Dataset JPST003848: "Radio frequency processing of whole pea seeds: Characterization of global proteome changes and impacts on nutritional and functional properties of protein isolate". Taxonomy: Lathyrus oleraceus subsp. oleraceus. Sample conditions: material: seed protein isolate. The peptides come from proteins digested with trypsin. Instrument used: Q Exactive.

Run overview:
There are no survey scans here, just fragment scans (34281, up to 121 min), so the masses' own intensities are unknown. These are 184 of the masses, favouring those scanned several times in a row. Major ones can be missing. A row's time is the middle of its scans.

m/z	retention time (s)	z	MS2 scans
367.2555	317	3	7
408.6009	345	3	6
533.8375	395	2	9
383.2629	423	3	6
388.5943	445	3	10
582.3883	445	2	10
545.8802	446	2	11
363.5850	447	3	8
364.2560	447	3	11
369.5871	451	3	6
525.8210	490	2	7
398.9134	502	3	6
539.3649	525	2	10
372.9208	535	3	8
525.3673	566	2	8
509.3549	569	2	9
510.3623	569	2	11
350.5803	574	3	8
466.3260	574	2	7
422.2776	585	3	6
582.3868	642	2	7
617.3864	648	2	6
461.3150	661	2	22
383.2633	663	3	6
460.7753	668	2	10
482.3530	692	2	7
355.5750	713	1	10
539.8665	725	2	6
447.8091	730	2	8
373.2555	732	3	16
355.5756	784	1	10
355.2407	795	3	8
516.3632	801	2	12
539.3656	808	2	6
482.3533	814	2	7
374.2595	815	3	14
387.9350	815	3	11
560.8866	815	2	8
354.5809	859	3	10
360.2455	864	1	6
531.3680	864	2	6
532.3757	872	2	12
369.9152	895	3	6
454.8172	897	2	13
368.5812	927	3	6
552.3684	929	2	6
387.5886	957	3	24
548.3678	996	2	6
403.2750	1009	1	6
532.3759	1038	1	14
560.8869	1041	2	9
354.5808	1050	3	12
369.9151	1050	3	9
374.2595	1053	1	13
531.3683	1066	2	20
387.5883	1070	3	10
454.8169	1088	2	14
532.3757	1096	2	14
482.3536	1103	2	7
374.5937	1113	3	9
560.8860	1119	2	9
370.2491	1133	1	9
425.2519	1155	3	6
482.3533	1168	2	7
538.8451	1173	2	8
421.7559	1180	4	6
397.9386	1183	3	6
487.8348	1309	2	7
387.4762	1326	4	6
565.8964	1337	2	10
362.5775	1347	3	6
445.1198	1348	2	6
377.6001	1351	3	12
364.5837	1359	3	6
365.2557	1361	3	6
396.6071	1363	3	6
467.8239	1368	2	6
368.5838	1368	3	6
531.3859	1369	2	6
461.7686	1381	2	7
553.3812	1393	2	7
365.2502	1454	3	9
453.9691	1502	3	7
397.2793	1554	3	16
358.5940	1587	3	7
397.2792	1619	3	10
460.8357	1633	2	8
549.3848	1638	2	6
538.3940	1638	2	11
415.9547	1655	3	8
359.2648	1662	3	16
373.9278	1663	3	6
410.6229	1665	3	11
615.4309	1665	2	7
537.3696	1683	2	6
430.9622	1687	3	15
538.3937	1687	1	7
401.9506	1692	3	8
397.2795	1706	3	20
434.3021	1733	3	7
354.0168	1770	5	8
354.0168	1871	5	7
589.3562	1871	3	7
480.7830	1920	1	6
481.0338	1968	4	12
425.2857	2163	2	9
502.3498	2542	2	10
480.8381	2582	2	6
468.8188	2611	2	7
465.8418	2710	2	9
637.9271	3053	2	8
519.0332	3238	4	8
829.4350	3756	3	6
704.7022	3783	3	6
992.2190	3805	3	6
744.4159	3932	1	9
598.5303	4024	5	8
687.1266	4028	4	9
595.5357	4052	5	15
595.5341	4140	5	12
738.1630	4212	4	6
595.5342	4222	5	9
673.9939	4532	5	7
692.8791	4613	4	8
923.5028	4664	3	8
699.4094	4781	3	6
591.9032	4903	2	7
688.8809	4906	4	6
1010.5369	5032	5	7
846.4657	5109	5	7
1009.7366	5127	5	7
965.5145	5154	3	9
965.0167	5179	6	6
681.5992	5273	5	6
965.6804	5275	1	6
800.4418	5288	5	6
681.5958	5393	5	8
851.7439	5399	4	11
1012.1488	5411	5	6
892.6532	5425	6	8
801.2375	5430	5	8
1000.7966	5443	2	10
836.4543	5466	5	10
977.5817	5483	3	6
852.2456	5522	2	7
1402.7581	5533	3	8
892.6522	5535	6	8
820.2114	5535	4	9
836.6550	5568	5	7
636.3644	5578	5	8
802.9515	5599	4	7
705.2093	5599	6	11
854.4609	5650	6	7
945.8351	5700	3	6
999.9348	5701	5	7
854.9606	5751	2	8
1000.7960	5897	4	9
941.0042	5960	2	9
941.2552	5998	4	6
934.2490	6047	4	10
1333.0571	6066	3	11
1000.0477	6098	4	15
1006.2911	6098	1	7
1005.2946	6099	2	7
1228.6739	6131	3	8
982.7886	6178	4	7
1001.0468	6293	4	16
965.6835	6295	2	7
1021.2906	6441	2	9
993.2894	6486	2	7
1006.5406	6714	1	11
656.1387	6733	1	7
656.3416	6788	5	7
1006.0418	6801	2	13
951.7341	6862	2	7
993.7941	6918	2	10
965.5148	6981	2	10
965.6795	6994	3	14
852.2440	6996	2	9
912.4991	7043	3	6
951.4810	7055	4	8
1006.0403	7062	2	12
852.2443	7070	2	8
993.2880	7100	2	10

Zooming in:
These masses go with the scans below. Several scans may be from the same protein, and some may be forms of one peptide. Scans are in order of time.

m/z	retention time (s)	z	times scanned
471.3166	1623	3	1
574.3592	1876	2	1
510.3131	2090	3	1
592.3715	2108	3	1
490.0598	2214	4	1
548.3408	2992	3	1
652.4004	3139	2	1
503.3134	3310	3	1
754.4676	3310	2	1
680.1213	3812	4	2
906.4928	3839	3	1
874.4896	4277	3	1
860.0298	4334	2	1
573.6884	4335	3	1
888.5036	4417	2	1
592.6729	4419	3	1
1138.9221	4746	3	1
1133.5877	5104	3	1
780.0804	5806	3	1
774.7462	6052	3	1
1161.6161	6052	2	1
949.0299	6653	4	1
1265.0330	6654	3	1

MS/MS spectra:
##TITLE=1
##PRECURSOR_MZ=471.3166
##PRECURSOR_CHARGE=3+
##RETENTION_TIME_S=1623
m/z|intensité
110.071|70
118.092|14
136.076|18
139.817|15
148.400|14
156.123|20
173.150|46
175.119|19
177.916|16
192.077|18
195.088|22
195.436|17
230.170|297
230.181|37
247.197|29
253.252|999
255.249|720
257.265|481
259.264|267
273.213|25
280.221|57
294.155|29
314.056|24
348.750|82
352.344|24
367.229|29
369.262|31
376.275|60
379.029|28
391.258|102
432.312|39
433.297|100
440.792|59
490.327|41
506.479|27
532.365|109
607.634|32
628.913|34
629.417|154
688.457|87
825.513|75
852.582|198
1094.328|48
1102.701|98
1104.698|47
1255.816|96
Candidates:
1) [TMT6plex]-K[TMT6plex]HGVVGK[TMT6plex]: 90%
Source protein: Aconitate hydratase (KIW84_024425, A0A9D4YK54)
Assigned peaks: 110.07 -> immonium H, 230.17 -> cleaved tag, 376.28 -> y1, 391.26 -> b3++, 433.30 -> y2, 440.79 -> b4++, 490.33 -> b5++, 532.37 -> y3, 688.46 -> y5, 825.51 -> y6

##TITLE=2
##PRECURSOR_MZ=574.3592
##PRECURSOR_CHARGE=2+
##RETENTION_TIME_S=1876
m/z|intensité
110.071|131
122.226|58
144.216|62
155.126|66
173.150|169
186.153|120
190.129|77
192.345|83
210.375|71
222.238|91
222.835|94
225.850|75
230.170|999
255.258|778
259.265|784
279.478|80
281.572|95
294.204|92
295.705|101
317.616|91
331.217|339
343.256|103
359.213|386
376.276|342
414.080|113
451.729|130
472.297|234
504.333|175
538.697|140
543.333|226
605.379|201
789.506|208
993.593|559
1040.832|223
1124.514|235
Candidates: no confident match

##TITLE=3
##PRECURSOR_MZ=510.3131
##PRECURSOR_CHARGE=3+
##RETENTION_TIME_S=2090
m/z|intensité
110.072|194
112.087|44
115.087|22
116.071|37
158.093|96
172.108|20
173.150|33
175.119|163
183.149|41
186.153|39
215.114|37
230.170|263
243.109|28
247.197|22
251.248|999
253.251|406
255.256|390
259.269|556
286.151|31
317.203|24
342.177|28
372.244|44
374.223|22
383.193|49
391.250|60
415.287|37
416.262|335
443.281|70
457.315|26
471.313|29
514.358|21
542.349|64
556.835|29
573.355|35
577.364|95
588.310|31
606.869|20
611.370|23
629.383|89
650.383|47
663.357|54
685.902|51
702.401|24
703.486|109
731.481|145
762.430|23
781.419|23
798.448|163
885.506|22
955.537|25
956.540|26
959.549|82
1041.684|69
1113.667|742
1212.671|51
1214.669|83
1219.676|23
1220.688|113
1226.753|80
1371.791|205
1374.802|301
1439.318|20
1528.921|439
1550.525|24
Candidates:
1) [TMT6plex]-SGK[TMT6plex]PIGDIAGR: 99%
Source protein: Seed biotin-containing protein SBP65 (KIW84_057599, A0A9D4X1H4)
Assigned peaks: 112.09 -> immonium R-NH3, 158.09 -> y1-NH3, 175.12 -> y1, 215.11 -> y2-NH3, 230.17 -> cleaved tag, 286.15 -> y3-NH3, 317.20 -> b1, 374.22 -> b2, 383.19 -> internal-PIGD, 416.26 -> y4, 471.31 -> b5++, 588.31 -> y6, 606.87 -> y10++, 703.49 -> a3, 731.48 -> b3, 781.42 -> y8-NH3, 798.45 -> y8, 1113.67 -> b7, 1226.75 -> b8, 1528.92 -> precursor

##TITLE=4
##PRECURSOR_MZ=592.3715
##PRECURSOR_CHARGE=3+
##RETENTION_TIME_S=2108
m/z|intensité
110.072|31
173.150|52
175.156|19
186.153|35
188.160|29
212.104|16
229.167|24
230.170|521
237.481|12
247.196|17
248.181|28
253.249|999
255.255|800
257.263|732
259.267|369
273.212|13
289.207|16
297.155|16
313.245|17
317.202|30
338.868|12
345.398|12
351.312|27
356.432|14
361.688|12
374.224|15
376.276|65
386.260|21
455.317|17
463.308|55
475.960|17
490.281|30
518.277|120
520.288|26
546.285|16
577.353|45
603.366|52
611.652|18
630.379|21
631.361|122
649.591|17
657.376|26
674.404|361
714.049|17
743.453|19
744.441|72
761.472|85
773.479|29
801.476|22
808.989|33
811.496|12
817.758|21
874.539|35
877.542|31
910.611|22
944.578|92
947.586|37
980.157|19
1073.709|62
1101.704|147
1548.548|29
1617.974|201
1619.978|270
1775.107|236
Candidates:
1) [TMT6plex]-SGGSIIK[TMT6plex]PNSK[TMT6plex]: 99%
Source protein: FVE (FVE, Q52ZH8)
Assigned peaks: 230.17 -> cleaved tag, 289.21 -> a1, 317.20 -> b1, 374.22 -> b2, 376.28 -> y1, 463.31 -> y2, 490.28 -> a4, 518.28 -> b4, 577.35 -> y3, 603.37 -> a5, 631.36 -> b5, 657.38 -> y4-NH3, 674.40 -> y4, 744.44 -> b6, 1073.71 -> a7, 1101.70 -> b7, 1775.11 -> precursor

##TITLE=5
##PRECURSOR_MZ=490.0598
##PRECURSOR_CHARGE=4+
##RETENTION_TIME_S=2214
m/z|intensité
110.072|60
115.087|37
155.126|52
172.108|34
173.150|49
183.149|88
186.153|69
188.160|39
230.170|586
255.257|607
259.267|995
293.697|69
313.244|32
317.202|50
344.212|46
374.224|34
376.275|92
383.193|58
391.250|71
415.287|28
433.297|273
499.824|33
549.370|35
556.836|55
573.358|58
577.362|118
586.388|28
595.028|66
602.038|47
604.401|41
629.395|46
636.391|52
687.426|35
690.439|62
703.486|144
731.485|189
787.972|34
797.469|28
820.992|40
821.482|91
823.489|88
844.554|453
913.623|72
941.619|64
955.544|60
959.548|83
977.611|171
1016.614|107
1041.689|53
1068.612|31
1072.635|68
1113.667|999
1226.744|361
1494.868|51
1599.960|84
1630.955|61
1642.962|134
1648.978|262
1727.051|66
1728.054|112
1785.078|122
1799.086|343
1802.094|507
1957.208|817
Relative to scan 3, the neutral mass is about 428.29 Da heavier. Shared peaks include scan 3's b1, b2, b3, b7 and b8. Shifted by that mass: that scan's y4 to 844.55 (y6 here), y6 to 1016.61 (y8 here).
Candidates:
1) [TMT6plex]-SGK[TMT6plex]PIGDIAGR[Methyl]GK[TMT6plex]: 75%
Source protein: Seed biotin-containing protein SBP65 (KIW84_057599, A0A9D4X1H4), if the peptide is right
Assigned peaks: 230.17 -> cleaved tag, 293.70 -> y3-NH3++, 317.20 -> b1, 374.22 -> b2, 376.28 -> y1, 383.19 -> internal-PIGD, 415.29 -> y2-H2O, 433.30 -> y2, 499.82 -> b6++, 556.84 -> y9-NH3++, 586.39 -> y3-NH3, 703.49 -> a3, 731.49 -> b3, 844.55 -> y6, 913.62 -> a5, 941.62 -> b5, 1016.61 -> y8, 1113.67 -> b7, 1226.74 -> b8, 1957.21 -> precursor

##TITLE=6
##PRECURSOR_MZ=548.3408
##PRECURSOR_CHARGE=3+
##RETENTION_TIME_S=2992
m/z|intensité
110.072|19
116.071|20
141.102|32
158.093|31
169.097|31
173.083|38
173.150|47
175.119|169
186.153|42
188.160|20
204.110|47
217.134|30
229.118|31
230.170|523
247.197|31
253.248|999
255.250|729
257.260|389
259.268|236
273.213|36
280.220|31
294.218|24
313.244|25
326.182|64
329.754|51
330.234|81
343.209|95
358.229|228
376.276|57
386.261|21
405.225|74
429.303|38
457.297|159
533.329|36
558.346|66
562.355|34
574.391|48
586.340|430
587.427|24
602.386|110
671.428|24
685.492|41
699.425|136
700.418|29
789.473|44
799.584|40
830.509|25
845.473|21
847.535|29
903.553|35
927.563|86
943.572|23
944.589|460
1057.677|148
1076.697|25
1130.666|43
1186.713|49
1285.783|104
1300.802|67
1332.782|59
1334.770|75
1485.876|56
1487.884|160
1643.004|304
Candidates:
1) [TMT6plex]-QVEIPFK[TMT6plex]PAR: 99%
Source protein: a variant or close relative of Aconitate hydratase (KIW84_024425, A0A9D4YK54)
Assigned peaks: 158.09 -> y1-NH3, 175.12 -> y1, 230.17 -> cleaved tag, 326.18 -> y3-NH3, 330.23 -> a1, 343.21 -> y3, 358.23 -> b1, 429.30 -> a2, 457.30 -> b2, 558.35 -> a3, 586.34 -> b3, 602.39 -> internal-PFK[TMT6plex], 671.43 -> a4, 699.43 -> b4, 830.51 -> y5-NH3, 847.54 -> y5, 927.56 -> y6-NH3, 944.59 -> y6, 1057.68 -> y7, 1186.71 -> y8, 1285.78 -> y9, 1300.80 -> b7, 1643.00 -> precursor

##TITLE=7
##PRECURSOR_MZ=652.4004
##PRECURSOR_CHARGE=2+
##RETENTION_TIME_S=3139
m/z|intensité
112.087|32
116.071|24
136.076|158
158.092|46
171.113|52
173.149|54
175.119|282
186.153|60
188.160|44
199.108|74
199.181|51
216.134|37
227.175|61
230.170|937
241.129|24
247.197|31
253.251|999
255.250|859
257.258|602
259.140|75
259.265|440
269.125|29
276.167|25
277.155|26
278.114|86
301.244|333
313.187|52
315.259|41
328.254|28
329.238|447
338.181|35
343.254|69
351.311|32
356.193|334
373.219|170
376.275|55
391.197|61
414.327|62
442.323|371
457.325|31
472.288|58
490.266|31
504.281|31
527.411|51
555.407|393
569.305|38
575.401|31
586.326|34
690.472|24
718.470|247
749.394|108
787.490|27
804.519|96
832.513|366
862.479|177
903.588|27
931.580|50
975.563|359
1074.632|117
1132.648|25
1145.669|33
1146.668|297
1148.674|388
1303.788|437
Candidates:
1) [TMT6plex]-VIIYNVPTR: 99%
Source protein: 4-hydroxy-tetrahydrodipicolinate synthase (KIW84_044989, A0A9D4XHV2)
Assigned peaks: 112.09 -> immonium R-NH3, 136.08 -> immonium Y, 158.09 -> y1-NH3, 175.12 -> y1, 230.17 -> cleaved tag, 259.14 -> y2-NH3, 276.17 -> y2, 301.24 -> a1, 329.24 -> b1, 356.19 -> y3-NH3, 373.22 -> y3, 391.20 -> internal-IYN, 414.33 -> a2, 442.32 -> b2, 472.29 -> y4, 490.27 -> internal-IYNV, 504.28 -> internal-IIYN, 527.41 -> a3, 555.41 -> b3, 569.31 -> y5-NH3, 586.33 -> y5, 690.47 -> a4, 718.47 -> b4, 749.39 -> y6, 804.52 -> a5, 832.51 -> b5, 862.48 -> y7, 903.59 -> a6, 931.58 -> b6, 975.56 -> y8, 1303.79 -> precursor

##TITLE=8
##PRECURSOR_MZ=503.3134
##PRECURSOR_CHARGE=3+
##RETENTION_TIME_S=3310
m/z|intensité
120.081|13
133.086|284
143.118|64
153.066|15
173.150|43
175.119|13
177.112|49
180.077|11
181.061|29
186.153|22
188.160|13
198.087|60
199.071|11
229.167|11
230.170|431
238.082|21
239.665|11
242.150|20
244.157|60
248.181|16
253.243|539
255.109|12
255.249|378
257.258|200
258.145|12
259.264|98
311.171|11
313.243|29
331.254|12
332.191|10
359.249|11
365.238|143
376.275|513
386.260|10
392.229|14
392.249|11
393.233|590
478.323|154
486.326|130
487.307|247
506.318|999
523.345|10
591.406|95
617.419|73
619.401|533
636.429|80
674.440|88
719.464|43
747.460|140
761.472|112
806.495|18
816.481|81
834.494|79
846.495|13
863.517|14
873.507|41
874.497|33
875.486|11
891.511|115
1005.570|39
Candidates:
1) [TMT6plex]-YLLQSGLQK[TMT6plex]: 99%
Source protein: a variant or close relative of Aconitate hydratase (KIW84_024425, A0A9D4YK54)
Assigned peaks: 230.17 -> cleaved tag, 242.15 -> internal-LQ, 244.16 -> y2-NH3++, 258.15 -> internal-SGL, 359.25 -> y1-NH3, 365.24 -> a1, 376.28 -> y1, 393.23 -> b1, 478.32 -> a2, 486.33 -> y2-H2O, 487.31 -> y2-NH3, 506.32 -> b2, 591.41 -> a3, 617.42 -> y3, 619.40 -> b3, 674.44 -> y4, 719.46 -> a4, 747.46 -> b4, 761.47 -> y5, 806.50 -> a5, 816.48 -> b5-H2O, 834.49 -> b5, 863.52 -> a6, 873.51 -> b6-H2O, 891.51 -> b6

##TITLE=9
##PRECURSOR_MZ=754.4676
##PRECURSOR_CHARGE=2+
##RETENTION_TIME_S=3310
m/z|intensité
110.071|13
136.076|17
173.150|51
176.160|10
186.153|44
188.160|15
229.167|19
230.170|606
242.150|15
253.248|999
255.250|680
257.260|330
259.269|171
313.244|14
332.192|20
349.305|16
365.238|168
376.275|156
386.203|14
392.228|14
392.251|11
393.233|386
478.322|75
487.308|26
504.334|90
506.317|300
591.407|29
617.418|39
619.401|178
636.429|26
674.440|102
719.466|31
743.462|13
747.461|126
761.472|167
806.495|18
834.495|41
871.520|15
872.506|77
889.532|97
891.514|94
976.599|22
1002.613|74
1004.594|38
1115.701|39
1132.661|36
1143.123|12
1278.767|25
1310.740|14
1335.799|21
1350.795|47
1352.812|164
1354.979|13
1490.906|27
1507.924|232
Same neutral mass as scan 8, in a different charge state and at about the same time. The peaks in common include that scan's b3, b4, b5, b6, y1, y3, y4 and y5.
Candidates:
1) [TMT6plex]-YLLQSGLQK[TMT6plex]: 99%
Source protein: a variant or close relative of Aconitate hydratase (KIW84_024425, A0A9D4YK54)
Assigned peaks: 136.08 -> immonium Y, 230.17 -> cleaved tag, 365.24 -> a1, 376.28 -> y1, 386.20 -> internal-LQSG, 393.23 -> b1, 478.32 -> a2, 487.31 -> y2-NH3, 504.33 -> y2, 506.32 -> b2, 591.41 -> a3, 617.42 -> y3, 619.40 -> b3, 674.44 -> y4, 719.47 -> a4, 743.46 -> y5-H2O, 747.46 -> b4, 761.47 -> y5, 806.50 -> a5, 834.50 -> b5, 871.52 -> y6-H2O, 872.51 -> y6-NH3, 889.53 -> y6, 891.51 -> b6, 976.60 -> a7, 1002.61 -> y7, 1004.59 -> b7, 1115.70 -> y8, 1132.66 -> b8, 1507.92 -> precursor

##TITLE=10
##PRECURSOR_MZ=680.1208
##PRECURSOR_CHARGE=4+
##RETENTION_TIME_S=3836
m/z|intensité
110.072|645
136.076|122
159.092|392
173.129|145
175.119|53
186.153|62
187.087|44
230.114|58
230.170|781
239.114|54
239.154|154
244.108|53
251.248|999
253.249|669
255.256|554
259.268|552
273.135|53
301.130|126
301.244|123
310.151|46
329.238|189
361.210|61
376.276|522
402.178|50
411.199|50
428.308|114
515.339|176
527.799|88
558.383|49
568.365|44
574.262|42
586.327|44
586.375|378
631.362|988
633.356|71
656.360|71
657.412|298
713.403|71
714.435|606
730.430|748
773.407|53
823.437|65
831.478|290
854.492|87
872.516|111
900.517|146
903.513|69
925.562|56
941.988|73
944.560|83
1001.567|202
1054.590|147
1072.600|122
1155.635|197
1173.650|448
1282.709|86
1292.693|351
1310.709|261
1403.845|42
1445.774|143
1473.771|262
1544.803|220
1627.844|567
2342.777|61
Candidates:
1) [TMT6plex]-VVSAAGWTATHYATQLTVD[Dehydrated]GTK[TMT6plex]: 45%
2) [TMT6plex]-VVSAAGWTATHYATQLTVDGT[Dehydrated]K[TMT6plex]: 40%
The site of the modification is ambiguous.
Source protein: Seed biotin-containing protein SBP65 (KIW84_057599, A0A9D4X1H4)
Assigned peaks for the first candidate: 110.07 -> immonium H, 136.08 -> immonium Y, 159.09 -> immonium W, 230.11 -> internal-TQ, 230.17 -> cleaved tag, 239.11 -> internal-TH, 244.11 -> internal-GW, 273.14 -> internal-HY-CO, 301.13 -> internal-HY, 301.24 -> a1, 310.15 -> internal-ATH, 329.24 -> b1, 376.28 -> y1, 402.18 -> internal-THY, 411.20 -> internal-TATH, 428.31 -> b2, 515.34 -> b3, 558.38 -> a4, 568.37 -> b4-H2O, 586.38 -> b4, 631.36 -> y4, 657.41 -> b5, 713.40 -> y5-NH3, 714.44 -> b6, 730.43 -> y5, 823.44 -> b14++, 831.48 -> y6, 872.52 -> a7, 900.52 -> b7, 944.56 -> y7, 1001.57 -> b8, 1054.59 -> b9-H2O, 1072.60 -> b9, 1155.64 -> b10-H2O, 1173.65 -> b10, 1282.71 -> a11, 1292.69 -> b11-H2O, 1310.71 -> b11, 1445.77 -> a12, 1473.77 -> b12, 1544.80 -> b13, 1627.84 -> b14-H2O

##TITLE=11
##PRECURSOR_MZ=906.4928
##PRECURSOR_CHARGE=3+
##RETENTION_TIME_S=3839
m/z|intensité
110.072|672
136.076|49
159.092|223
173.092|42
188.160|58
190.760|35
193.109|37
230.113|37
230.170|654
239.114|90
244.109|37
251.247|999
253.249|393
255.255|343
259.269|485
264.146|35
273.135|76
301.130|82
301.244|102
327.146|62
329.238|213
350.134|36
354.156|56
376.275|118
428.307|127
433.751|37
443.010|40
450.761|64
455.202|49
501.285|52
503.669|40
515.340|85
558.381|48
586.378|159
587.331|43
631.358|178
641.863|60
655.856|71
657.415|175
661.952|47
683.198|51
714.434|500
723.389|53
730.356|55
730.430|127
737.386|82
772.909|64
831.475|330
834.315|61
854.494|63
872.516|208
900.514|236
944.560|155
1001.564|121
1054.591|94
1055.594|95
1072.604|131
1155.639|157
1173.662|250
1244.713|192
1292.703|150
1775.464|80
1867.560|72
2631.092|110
Candidates:
1) [TMT6plex]-VVSAAGWTATHYATQLTVD[Dehydrated]GTK[TMT6plex]: 45%
2) [TMT6plex]-VVSAAGWTATHYATQLTVDGT[Dehydrated]K[TMT6plex]: 45%
The site of the modification is ambiguous.
Source protein: Seed biotin-containing protein SBP65 (KIW84_057599, A0A9D4X1H4)
Assigned peaks for the first candidate: 110.07 -> immonium H, 136.08 -> immonium Y, 159.09 -> immonium W, 173.09 -> internal-TA, 230.11 -> internal-TQ, 230.17 -> cleaved tag, 239.11 -> internal-TH, 244.11 -> internal-GW, 273.14 -> internal-HY-CO, 301.13 -> internal-HY, 301.24 -> a1, 329.24 -> b1, 376.28 -> y1, 428.31 -> b2, 515.34 -> b3, 558.38 -> a4, 586.38 -> b4, 587.33 -> y9++, 631.36 -> y4, 655.86 -> b11++, 657.42 -> b5, 714.43 -> b6, 730.43 -> y5, 737.39 -> b12++, 772.91 -> b13++, 831.48 -> y6, 872.52 -> a7, 900.51 -> b7, 944.56 -> y7, 1001.56 -> b8, 1054.59 -> b9-H2O, 1055.59 -> y8-NH3, 1072.60 -> b9, 1155.64 -> b10-H2O, 1173.66 -> b10, 1244.71 -> y10, 1292.70 -> b11-H2O

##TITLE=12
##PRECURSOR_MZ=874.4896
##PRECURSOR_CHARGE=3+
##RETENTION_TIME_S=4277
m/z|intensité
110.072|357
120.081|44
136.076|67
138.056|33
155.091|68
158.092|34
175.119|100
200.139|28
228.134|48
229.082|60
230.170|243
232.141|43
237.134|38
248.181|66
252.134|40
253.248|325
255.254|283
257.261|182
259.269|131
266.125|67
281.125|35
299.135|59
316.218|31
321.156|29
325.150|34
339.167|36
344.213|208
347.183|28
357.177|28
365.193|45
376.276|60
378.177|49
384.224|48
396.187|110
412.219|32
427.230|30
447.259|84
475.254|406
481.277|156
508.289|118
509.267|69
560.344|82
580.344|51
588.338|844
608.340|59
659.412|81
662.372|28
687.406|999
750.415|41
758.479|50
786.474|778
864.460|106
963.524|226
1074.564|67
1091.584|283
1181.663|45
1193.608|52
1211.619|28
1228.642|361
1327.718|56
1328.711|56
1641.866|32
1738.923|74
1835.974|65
Candidates:
1) [TMT6plex]-NMLVVPPGSGIVHQVNLEYLGR: 99%
Source protein: Aconitate hydratase (KIW84_024425, A0A9D4YK54)
Assigned peaks: 110.07 -> immonium H, 136.08 -> immonium Y, 158.09 -> y1-NH3, 175.12 -> y1, 200.14 -> internal-QV-CO, 228.13 -> internal-QV, 230.17 -> cleaved tag, 232.14 -> y2, 237.13 -> internal-VH, 252.13 -> internal-PPG, 266.13 -> internal-HQ, 299.14 -> internal-PGSG, 316.22 -> a1, 339.17 -> internal-PPGS, 344.21 -> b1, 357.18 -> internal-NLE, 365.19 -> internal-VHQ, 396.19 -> internal-PPGSG, 412.22 -> internal-PGSGI, 447.26 -> a2, 475.25 -> b2, 508.29 -> y4, 560.34 -> a3, 588.34 -> b3, 659.41 -> a4, 687.41 -> b4, 750.42 -> y6, 758.48 -> a5, 786.47 -> b5, 864.46 -> y7, 963.52 -> y8, 1074.56 -> y9-NH3, 1091.58 -> y9, 1181.66 -> b10, 1211.62 -> y10-NH3, 1228.64 -> y10, 1327.72 -> y11, 1328.71 -> y11 M+1, 1641.87 -> y15, 1738.92 -> y16, 1835.97 -> y17

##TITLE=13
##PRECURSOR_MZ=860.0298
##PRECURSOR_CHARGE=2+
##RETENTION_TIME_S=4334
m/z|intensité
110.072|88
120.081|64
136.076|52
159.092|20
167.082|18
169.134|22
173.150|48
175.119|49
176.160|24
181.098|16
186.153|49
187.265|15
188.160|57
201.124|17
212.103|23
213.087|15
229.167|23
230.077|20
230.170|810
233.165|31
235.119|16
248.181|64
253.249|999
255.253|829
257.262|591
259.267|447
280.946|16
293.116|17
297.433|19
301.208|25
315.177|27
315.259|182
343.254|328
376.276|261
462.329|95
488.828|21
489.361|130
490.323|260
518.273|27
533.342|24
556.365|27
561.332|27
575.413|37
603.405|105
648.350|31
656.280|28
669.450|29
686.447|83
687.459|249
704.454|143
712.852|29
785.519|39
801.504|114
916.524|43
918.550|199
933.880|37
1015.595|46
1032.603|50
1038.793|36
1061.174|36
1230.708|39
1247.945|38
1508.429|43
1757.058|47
Candidates:
1) [TMT6plex]-LFLTVDNPTLK[TMT6plex]: 99%
Source protein: Patellin-3 (KIW84_074704, A0A9D5A0W7)
Assigned peaks: 120.08 -> immonium F, 230.17 -> cleaved tag, 315.26 -> a1, 343.25 -> b1, 376.28 -> y1, 462.33 -> a2, 489.36 -> y2, 490.32 -> b2, 575.41 -> a3, 603.41 -> b3, 669.45 -> y4-H2O, 686.45 -> b4-H2O, 687.46 -> y4, 704.45 -> b4, 785.52 -> b5-H2O, 801.50 -> y5, 916.52 -> y6, 918.55 -> b6, 1015.60 -> y7, 1032.60 -> b7

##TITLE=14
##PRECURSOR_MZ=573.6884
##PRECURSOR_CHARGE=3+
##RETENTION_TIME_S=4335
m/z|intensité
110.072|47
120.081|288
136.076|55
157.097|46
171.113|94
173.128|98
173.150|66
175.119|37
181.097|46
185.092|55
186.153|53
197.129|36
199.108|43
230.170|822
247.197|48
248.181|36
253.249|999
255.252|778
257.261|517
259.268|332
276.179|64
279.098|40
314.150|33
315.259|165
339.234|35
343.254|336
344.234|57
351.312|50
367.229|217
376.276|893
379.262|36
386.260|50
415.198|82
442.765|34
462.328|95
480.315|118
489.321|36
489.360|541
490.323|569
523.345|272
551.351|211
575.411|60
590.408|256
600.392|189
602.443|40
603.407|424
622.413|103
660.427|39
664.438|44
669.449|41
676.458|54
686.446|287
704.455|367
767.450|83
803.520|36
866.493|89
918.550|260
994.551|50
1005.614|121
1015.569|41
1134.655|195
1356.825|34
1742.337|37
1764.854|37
The same neutral mass as scan 13, in a different charge state and at about the same time. Recurring here: scan 13's b1, b2, b3, b4, b6, y1 and y2.
Candidates:
1) [TMT6plex]-LFLTVDNPTLK[TMT6plex]: 99%
Source protein: Patellin-3 (KIW84_074704, A0A9D5A0W7)
Assigned peaks: 120.08 -> immonium F, 171.11 -> internal-PT-CO, 181.10 -> internal-PT-H2O, 199.11 -> internal-PT, 230.17 -> cleaved tag, 315.26 -> a1, 343.25 -> b1, 344.23 -> y4++, 376.28 -> y1, 462.33 -> a2, 489.36 -> y2, 490.32 -> b2, 575.41 -> a3, 590.41 -> y3, 603.41 -> b3, 669.45 -> y4-H2O, 676.46 -> a4, 686.45 -> b4-H2O, 704.46 -> b4, 803.52 -> b5, 918.55 -> b6, 1015.57 -> b7-NH3

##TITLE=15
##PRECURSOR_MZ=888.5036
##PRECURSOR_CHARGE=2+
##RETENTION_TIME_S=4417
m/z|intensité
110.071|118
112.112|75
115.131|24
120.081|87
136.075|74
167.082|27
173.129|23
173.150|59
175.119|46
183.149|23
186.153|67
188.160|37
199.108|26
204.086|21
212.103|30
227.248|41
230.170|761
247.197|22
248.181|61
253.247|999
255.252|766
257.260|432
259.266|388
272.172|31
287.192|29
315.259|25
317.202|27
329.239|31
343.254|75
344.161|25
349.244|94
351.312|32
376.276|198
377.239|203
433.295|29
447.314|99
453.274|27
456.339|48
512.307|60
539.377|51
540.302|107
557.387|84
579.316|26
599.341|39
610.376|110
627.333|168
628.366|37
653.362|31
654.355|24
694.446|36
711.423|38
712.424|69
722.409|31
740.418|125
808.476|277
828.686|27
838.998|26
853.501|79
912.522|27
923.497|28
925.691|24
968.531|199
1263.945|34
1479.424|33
Candidates:
1) [TMT6plex]-FYSLLDPTYAK[TMT6plex]: 99%
Source protein: dolichyl-diphosphooligosaccharide--protein glycotransferase (KIW84_013384, A0A9D5BK88)
Assigned peaks: 120.08 -> immonium F, 136.08 -> immonium Y, 230.17 -> cleaved tag, 349.24 -> a1, 376.28 -> y1, 377.24 -> b1, 447.31 -> y2, 512.31 -> a2, 540.30 -> b2, 599.34 -> a3, 610.38 -> y3, 627.33 -> b3, 711.42 -> y4, 712.42 -> a4, 722.41 -> b4-H2O, 740.42 -> b4, 808.48 -> y5, 853.50 -> b5, 923.50 -> y6, 968.53 -> b6

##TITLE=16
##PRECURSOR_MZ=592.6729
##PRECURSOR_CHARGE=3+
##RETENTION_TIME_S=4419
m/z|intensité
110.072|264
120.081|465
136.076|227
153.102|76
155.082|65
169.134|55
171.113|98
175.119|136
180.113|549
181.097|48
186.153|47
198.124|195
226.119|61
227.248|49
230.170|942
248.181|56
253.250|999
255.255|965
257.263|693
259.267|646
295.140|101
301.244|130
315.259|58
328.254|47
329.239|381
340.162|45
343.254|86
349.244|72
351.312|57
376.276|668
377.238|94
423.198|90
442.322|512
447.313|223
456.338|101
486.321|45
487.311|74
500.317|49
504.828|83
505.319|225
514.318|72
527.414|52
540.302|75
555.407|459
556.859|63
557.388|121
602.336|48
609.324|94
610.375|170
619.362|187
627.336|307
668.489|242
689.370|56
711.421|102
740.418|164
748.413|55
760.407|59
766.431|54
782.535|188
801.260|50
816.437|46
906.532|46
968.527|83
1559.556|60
The same neutral mass as scan 15, at another charge and at about the same time. Shared peaks include scan 15's b2, b3, b4, b6, y1, y2, y3 and y4.
Candidates:
1) [TMT6plex]-FYSLLDPTYAK[TMT6plex]: 99%
Source protein: dolichyl-diphosphooligosaccharide--protein glycotransferase (KIW84_013384, A0A9D5BK88)
Assigned peaks: 120.08 -> immonium F, 136.08 -> immonium Y, 230.17 -> cleaved tag, 349.24 -> a1, 376.28 -> y1, 377.24 -> b1, 447.31 -> y2, 540.30 -> b2, 609.32 -> b3-H2O, 610.38 -> y3, 627.34 -> b3, 711.42 -> y4, 740.42 -> b4, 968.53 -> b6

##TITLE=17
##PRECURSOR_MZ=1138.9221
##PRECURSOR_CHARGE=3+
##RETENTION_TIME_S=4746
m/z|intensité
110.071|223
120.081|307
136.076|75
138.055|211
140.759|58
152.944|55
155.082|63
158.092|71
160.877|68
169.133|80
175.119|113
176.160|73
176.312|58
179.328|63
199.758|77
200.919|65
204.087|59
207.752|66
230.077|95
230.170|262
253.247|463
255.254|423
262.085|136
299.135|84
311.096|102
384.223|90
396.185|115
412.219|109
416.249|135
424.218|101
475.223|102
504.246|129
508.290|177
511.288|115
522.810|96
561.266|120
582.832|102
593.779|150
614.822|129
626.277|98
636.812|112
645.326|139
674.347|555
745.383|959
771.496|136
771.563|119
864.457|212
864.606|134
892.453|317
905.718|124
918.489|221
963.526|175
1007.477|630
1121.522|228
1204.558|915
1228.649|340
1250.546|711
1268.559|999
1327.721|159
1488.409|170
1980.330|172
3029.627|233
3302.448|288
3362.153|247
Against scan 12, the neutral mass is about 793.30 Da heavier. Shared peaks include that scan's y1, y4, y7, y8, y10 and y11. Moved by the same mass: scan 12's b2 to 1268.56 (b9 here).
Candidates:
1) [TMT6plex]-WGSNAFDNM[Oxidation]LVVPPGSGIVHQVNLEYLGR: 99%
Source protein: Aconitate hydratase (KIW84_024425, A0A9D4YK54)
Assigned peaks: 110.07 -> immonium H, 120.08 -> immonium F, 136.08 -> immonium Y, 155.08 -> internal-PG, 158.09 -> y1-NH3, 175.12 -> y1, 230.08 -> internal-DN, 230.17 -> cleaved tag, 262.09 -> internal-NM[Oxidation], 299.14 -> internal-PGSG, 396.19 -> internal-PPGSG, 412.22 -> internal-PGSGI, 416.25 -> b1, 424.22 -> y7-NH3++, 508.29 -> y4, 511.29 -> internal-PGSGIV, 614.82 -> y10++, 674.35 -> b4, 745.38 -> b5, 864.46 -> y7, 892.45 -> b6, 918.49 -> y17++, 963.53 -> y8, 1007.48 -> b7, 1121.52 -> b8, 1204.56 -> b9-CH4SO, 1228.65 -> y10, 1250.55 -> b9-H2O, 1268.56 -> b9, 1327.72 -> y11

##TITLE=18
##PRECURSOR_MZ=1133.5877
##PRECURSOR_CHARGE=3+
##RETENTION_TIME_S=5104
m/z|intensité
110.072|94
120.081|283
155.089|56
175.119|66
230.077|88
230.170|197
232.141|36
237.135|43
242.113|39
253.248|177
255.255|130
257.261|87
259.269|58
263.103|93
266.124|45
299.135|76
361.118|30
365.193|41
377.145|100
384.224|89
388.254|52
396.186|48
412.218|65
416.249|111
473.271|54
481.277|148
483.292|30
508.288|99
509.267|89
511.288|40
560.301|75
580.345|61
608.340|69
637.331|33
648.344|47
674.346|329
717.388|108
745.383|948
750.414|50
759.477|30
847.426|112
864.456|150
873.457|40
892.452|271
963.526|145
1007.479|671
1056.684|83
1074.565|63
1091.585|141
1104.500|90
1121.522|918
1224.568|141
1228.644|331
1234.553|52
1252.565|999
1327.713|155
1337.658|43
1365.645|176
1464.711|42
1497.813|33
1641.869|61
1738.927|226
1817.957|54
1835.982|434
Against scan 17, the neutral mass is about 16.00 Da lighter. Recurring here: that scan's b7, b8, y1, y4, y7, y8, y10 and y11. Shifted by that mass: scan 17's b9 to 1252.57.
Candidates:
1) [TMT6plex]-WGSNAFDNMLVVPPGSGIVHQVNLEYLGR: 99%
Source protein: Aconitate hydratase (KIW84_024425, A0A9D4YK54)
Assigned peaks: 110.07 -> immonium H, 120.08 -> immonium F, 175.12 -> y1, 230.08 -> internal-DN, 230.17 -> cleaved tag, 232.14 -> y2, 237.14 -> internal-VH, 242.11 -> internal-PGS, 263.10 -> internal-FD, 266.12 -> internal-HQ, 299.14 -> internal-PGSG, 361.12 -> internal-DNM, 365.19 -> internal-VHQ, 377.15 -> internal-FDN, 388.25 -> a1, 396.19 -> internal-PPGSG, 412.22 -> internal-PGSGI, 416.25 -> b1, 473.27 -> b2, 508.29 -> y4, 511.29 -> internal-PGSGIV, 560.30 -> b3, 637.33 -> y5, 674.35 -> b4, 717.39 -> a5, 745.38 -> b5, 750.41 -> y6, 847.43 -> y7-NH3, 864.46 -> y7, 892.45 -> b6, 963.53 -> y8, 1007.48 -> b7, 1074.57 -> y9-NH3, 1091.59 -> y9, 1104.50 -> b8-NH3, 1121.52 -> b8, 1224.57 -> a9, 1228.64 -> y10, 1234.55 -> b9-H2O, 1252.57 -> b9, 1327.71 -> y11, 1337.66 -> a10, 1365.65 -> b10, 1464.71 -> b11, 1497.81 -> y13, 1641.87 -> y15, 1738.93 -> y16, 1817.96 -> y17-H2O, 1835.98 -> y17

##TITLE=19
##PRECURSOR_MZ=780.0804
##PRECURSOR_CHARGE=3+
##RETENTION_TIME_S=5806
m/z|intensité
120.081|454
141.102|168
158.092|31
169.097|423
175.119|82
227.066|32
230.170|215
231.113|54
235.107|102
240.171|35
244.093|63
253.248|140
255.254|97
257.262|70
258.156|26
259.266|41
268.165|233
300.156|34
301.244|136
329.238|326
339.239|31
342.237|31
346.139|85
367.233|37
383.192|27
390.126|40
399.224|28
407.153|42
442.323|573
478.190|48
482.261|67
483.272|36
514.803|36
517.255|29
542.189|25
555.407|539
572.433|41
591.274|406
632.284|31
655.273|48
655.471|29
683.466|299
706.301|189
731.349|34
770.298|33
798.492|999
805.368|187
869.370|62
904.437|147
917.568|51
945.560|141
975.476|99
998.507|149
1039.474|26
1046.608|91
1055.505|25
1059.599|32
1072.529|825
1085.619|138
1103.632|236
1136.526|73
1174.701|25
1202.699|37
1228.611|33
Candidates:
1) [+229.1629]-VLLQDFTGVPAVVDLAC[+45.9877]M[+15.9949]R: 90%
Source protein: Aconitate hydratase (KIW84_024425, A0A9D4YK54)
Assigned peaks: 120.08 -> immonium F, 141.10 -> internal-PA-CO, 158.09 -> y1-NH3, 169.10 -> internal-PA, 175.12 -> y1, 230.17 -> cleaved tag, 244.09 -> internal-QD, 258.16 -> y2-CH4SO, 268.17 -> internal-VPA, 300.16 -> internal-DLA, 301.24 -> a1, 329.24 -> b1, 367.23 -> internal-VPAV, 399.22 -> internal-VDLA, 407.15 -> y3-CH4SO, 442.32 -> b2, 478.19 -> y4-CH4SO, 482.26 -> internal-PAVVD, 542.19 -> y4, 555.41 -> b3, 591.27 -> y5-CH4SO, 655.27 -> y5, 655.47 -> a4, 683.47 -> b4, 706.30 -> y6-CH4SO, 770.30 -> y6, 798.49 -> b5, 805.37 -> y7-CH4SO, 869.37 -> y7, 904.44 -> y8-CH4SO, 917.57 -> a6, 945.56 -> b6, 975.48 -> y9-CH4SO, 1039.47 -> y9, 1046.61 -> b7, 1072.53 -> y10-CH4SO, 1085.62 -> b8-H2O, 1103.63 -> b8, 1136.53 -> y10, 1174.70 -> a9, 1202.70 -> b9, 1228.61 -> y12-CH4SO

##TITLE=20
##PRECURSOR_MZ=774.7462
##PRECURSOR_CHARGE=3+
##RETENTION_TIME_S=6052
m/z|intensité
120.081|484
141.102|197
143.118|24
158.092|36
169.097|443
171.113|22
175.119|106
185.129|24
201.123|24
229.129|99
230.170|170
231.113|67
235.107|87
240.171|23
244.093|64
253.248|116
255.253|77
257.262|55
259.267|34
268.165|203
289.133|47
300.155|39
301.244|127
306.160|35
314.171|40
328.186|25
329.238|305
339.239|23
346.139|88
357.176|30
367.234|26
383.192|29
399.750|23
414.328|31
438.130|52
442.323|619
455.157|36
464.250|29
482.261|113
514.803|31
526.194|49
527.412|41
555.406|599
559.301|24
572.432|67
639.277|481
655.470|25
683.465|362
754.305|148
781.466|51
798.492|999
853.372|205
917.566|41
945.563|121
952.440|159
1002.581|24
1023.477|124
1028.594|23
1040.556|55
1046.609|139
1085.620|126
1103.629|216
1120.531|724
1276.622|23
Compared with scan 19, the neutral mass is about 16.00 Da lighter. Shared peaks include that scan's b2, b3, b4, b5, b6, b7, b8 and y1. Moved by the same mass: that scan's y4 to 526.19, y5 to 639.28, y6 to 754.31, y7 to 853.37, y9 to 1023.48.
Candidates:
1) [+229.1629]-VLLQDFTGVPAVVDLAC[+45.9877]MR: 90%
Source protein: Aconitate hydratase (KIW84_024425, A0A9D4YK54)
Assigned peaks: 120.08 -> immonium F, 141.10 -> internal-PA-CO, 143.12 -> internal-AV-CO, 158.09 -> y1-NH3, 169.10 -> internal-PA, 171.11 -> internal-AV, 175.12 -> y1, 185.13 -> internal-LA, 230.17 -> cleaved tag, 244.09 -> internal-QD, 268.17 -> internal-VPA, 289.13 -> y2-NH3, 300.16 -> internal-DLA, 301.24 -> a1, 306.16 -> y2, 314.17 -> internal-VVD, 328.19 -> internal-VDL, 329.24 -> b1, 357.18 -> internal-LQD, 367.23 -> internal-VPAV, 414.33 -> a2, 438.13 -> y3-NH3, 442.32 -> b2, 455.16 -> y3, 482.26 -> internal-PAVVD, 526.19 -> y4, 527.41 -> a3, 555.41 -> b3, 639.28 -> y5, 655.47 -> a4, 683.47 -> b4, 754.31 -> y6, 781.47 -> b5-NH3, 798.49 -> b5, 853.37 -> y7, 917.57 -> a6, 945.56 -> b6, 952.44 -> y8, 1023.48 -> y9, 1028.59 -> b7-H2O, 1046.61 -> b7, 1085.62 -> b8-H2O, 1103.63 -> b8, 1120.53 -> y10, 1276.62 -> y12

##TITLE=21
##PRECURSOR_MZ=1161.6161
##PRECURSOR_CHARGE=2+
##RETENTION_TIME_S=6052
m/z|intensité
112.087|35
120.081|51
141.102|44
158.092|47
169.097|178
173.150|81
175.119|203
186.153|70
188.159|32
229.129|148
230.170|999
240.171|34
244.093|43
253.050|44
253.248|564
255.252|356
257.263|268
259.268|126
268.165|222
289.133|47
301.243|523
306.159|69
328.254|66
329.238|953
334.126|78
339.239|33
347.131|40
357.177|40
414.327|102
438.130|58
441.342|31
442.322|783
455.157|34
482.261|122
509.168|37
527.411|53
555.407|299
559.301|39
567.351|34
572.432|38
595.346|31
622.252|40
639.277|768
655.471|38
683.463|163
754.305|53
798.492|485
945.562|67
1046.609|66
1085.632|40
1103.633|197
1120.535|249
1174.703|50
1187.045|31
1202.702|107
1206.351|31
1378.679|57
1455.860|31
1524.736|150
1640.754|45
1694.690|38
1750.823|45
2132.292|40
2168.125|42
The same neutral mass as scan 20, at another charge and at about the same time. Shared peaks include that scan's b7, b8, y1, y2, y3, y5, y6 and y10.
Candidates:
1) [+229.1629]-VLLQDFTGVPAVVDLAC[+45.9877]MR: 90%
Source protein: Aconitate hydratase (KIW84_024425, A0A9D4YK54)
Assigned peaks: 112.09 -> immonium R-NH3, 120.08 -> immonium F, 141.10 -> internal-PA-CO, 158.09 -> y1-NH3, 169.10 -> internal-PA, 175.12 -> y1, 230.17 -> cleaved tag, 244.09 -> internal-QD, 268.17 -> internal-VPA, 289.13 -> y2-NH3, 301.24 -> a1, 306.16 -> y2, 329.24 -> b1, 334.13 -> internal-LAC[+45.9877], 357.18 -> internal-LQD, 414.33 -> a2, 438.13 -> y3-NH3, 442.32 -> b2, 455.16 -> y3, 482.26 -> internal-PAVVD, 509.17 -> y4-NH3, 527.41 -> a3, 555.41 -> b3, 595.35 -> internal-PAVVDL, 622.25 -> y5-NH3, 639.28 -> y5, 655.47 -> a4, 683.46 -> b4, 754.31 -> y6, 798.49 -> b5, 945.56 -> b6, 1046.61 -> b7, 1103.63 -> b8, 1120.54 -> y10, 1174.70 -> a9, 1202.70 -> b9, 1524.74 -> y14

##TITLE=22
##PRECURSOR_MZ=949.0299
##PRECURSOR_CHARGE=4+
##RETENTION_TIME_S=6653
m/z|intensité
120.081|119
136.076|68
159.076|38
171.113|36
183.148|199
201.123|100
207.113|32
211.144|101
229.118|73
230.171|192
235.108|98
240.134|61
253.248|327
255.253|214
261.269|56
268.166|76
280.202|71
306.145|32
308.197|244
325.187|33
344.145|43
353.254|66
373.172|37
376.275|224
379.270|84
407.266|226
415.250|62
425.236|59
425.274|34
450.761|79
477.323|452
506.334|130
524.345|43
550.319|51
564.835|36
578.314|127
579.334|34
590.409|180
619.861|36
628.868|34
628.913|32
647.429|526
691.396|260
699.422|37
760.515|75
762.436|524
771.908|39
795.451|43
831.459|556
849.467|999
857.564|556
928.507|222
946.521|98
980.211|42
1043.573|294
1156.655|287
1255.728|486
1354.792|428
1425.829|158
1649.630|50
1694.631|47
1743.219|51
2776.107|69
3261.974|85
Candidates:
1) [TMT6plex]-ANYLASPPLVVAYALAGTVDIDFDTEPIGITK[TMT6plex]: 99%
Source protein: Aconitate hydratase (KIW84_024425, A0A9D4YK54)
Assigned peaks: 120.08 -> immonium F, 136.08 -> immonium Y, 159.08 -> internal-AS, 171.11 -> internal-VA, 183.15 -> internal-PL-CO, 201.12 -> internal-TV, 207.11 -> internal-AY-CO, 211.14 -> internal-PL, 229.12 -> internal-DI, 230.17 -> cleaved tag, 235.11 -> internal-AY, 268.17 -> internal-PIG, 306.15 -> internal-AYA, 308.20 -> internal-PPL, 344.15 -> internal-DID, 373.17 -> internal-GTVD, 376.28 -> y1, 407.27 -> internal-PPLV, 415.25 -> b2, 477.32 -> y2, 506.33 -> internal-PPLVV, 550.32 -> a3, 578.31 -> b3, 590.41 -> y3, 647.43 -> y4, 691.40 -> b4, 760.52 -> y5, 762.44 -> b5, 831.46 -> b6-H2O, 849.47 -> b6, 857.56 -> y6, 928.51 -> b7-H2O, 946.52 -> b7, 1043.57 -> b8, 1156.66 -> b9, 1255.73 -> b10, 1354.79 -> b11, 1425.83 -> b12

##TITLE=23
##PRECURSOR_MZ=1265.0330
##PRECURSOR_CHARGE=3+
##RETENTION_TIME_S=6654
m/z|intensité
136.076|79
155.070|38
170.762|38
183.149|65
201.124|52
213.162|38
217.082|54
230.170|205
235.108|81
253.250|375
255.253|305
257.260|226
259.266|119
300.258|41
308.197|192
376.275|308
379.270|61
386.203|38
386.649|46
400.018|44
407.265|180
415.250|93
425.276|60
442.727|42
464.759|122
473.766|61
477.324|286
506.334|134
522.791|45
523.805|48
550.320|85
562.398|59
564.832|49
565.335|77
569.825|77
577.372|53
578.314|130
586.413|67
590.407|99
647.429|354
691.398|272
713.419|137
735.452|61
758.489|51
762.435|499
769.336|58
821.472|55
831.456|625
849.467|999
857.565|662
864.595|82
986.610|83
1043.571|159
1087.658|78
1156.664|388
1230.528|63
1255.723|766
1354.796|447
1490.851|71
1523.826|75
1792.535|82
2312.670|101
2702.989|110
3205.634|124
The same neutral mass as scan 22, in a different charge state and at about the same time. The peaks in common include scan 22's b9, b10, b11, y1, y2, y3, y4 and y6.
Candidates:
1) [TMT6plex]-ANYLASPPLVVAYALAGTVDIDFDTEPIGITK[TMT6plex]: 99%
Source protein: Aconitate hydratase (KIW84_024425, A0A9D4YK54)
Assigned peaks: 136.08 -> immonium Y, 201.12 -> internal-TV, 217.08 -> internal-DT, 230.17 -> cleaved tag, 235.11 -> internal-AY, 308.20 -> internal-PPL, 376.28 -> y1, 407.27 -> internal-PPLV, 415.25 -> b2, 477.32 -> y2, 506.33 -> internal-PPLVV, 550.32 -> a3, 577.37 -> internal-PPLVVA, 578.31 -> b3, 590.41 -> y3, 647.43 -> y4, 691.40 -> b4, 762.44 -> b5, 821.47 -> a6, 831.46 -> b6-H2O, 849.47 -> b6, 857.57 -> y6, 986.61 -> y7, 1043.57 -> b8, 1087.66 -> y8, 1156.66 -> b9, 1255.72 -> b10, 1354.80 -> b11

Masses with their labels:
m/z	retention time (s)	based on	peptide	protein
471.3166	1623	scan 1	[TMT6plex]-K[TMT6plex]HGVVGK[TMT6plex]	Aconitate hydratase (A0A9D4YK54)
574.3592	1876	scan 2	unlabelled	-
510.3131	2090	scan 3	[TMT6plex]-SGK[TMT6plex]PIGDIAGR	Seed biotin-containing protein SBP65 (A0A9D4X1H4)
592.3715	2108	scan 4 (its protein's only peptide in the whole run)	[TMT6plex]-SGGSIIK[TMT6plex]PNSK[TMT6plex]	FVE (rests on one peptide)
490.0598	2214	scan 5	[TMT6plex]-SGK[TMT6plex]PIGDIAGR[Methyl]GK[TMT6plex] (uncertain)	Seed biotin-containing protein SBP65 (A0A9D4X1H4), if the peptide is right
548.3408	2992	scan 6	[TMT6plex]-QVEIPFK[TMT6plex]PAR	a variant or close relative of Aconitate hydratase (A0A9D4YK54)
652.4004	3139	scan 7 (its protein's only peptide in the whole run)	[TMT6plex]-VIIYNVPTR	4-hydroxy-tetrahydrodipicolinate synthase (A0A9D4XHV2) (rests on one peptide)
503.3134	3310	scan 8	[TMT6plex]-YLLQSGLQK[TMT6plex]	a variant or close relative of Aconitate hydratase (A0A9D4YK54)
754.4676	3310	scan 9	[TMT6plex]-YLLQSGLQK[TMT6plex]	a variant or close relative of Aconitate hydratase (A0A9D4YK54)
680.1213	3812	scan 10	[TMT6plex]-VVSAAGWTATHYATQLTVD[Dehydrated]GTK[TMT6plex] (site uncertain)	Seed biotin-containing protein SBP65 (A0A9D4X1H4)
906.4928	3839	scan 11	[TMT6plex]-VVSAAGWTATHYATQLTVD[Dehydrated]GTK[TMT6plex] (site uncertain)	Seed biotin-containing protein SBP65 (A0A9D4X1H4)
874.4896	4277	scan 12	[TMT6plex]-NMLVVPPGSGIVHQVNLEYLGR	Aconitate hydratase (A0A9D4YK54)
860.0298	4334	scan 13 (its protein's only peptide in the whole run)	[TMT6plex]-LFLTVDNPTLK[TMT6plex]	Patellin-3 (A0A9D5A0W7) (rests on one peptide)
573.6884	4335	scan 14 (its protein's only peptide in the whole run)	[TMT6plex]-LFLTVDNPTLK[TMT6plex]	Patellin-3 (A0A9D5A0W7) (rests on one peptide)
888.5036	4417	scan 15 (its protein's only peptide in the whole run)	[TMT6plex]-FYSLLDPTYAK[TMT6plex]	dolichyl-diphosphooligosaccharide--protein glycotransferase (A0A9D5BK88) (rests on one peptide)
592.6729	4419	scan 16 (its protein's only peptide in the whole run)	[TMT6plex]-FYSLLDPTYAK[TMT6plex]	dolichyl-diphosphooligosaccharide--protein glycotransferase (A0A9D5BK88) (rests on one peptide)
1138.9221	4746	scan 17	[TMT6plex]-WGSNAFDNM[Oxidation]LVVPPGSGIVHQVNLEYLGR	Aconitate hydratase (A0A9D4YK54)
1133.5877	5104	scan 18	[TMT6plex]-WGSNAFDNMLVVPPGSGIVHQVNLEYLGR	Aconitate hydratase (A0A9D4YK54)
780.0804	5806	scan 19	[+229.1629]-VLLQDFTGVPAVVDLAC[+45.9877]M[+15.9949]R	Aconitate hydratase (A0A9D4YK54)
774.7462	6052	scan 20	[+229.1629]-VLLQDFTGVPAVVDLAC[+45.9877]MR	Aconitate hydratase (A0A9D4YK54)
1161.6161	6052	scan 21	[+229.1629]-VLLQDFTGVPAVVDLAC[+45.9877]MR	Aconitate hydratase (A0A9D4YK54)
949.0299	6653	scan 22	[TMT6plex]-ANYLASPPLVVAYALAGTVDIDFDTEPIGITK[TMT6plex]	Aconitate hydratase (A0A9D4YK54)
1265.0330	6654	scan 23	[TMT6plex]-ANYLASPPLVVAYALAGTVDIDFDTEPIGITK[TMT6plex]	Aconitate hydratase (A0A9D4YK54)

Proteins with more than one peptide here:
- Scans 1, 6, 8, 9, 12, 17, 18, 19, 20, 21, 22 and 23: 7 peptides of Aconitate hydratase (KIW84_024425, A0A9D4YK54) or of its close relatives.
- Scans 3, 10 and 11: 2 peptides of Seed biotin-containing protein SBP65 (KIW84_057599, A0A9D4X1H4). These scans cover residues 60-70 and 389-410 of its 584 residues. Scan 5 may belong here too.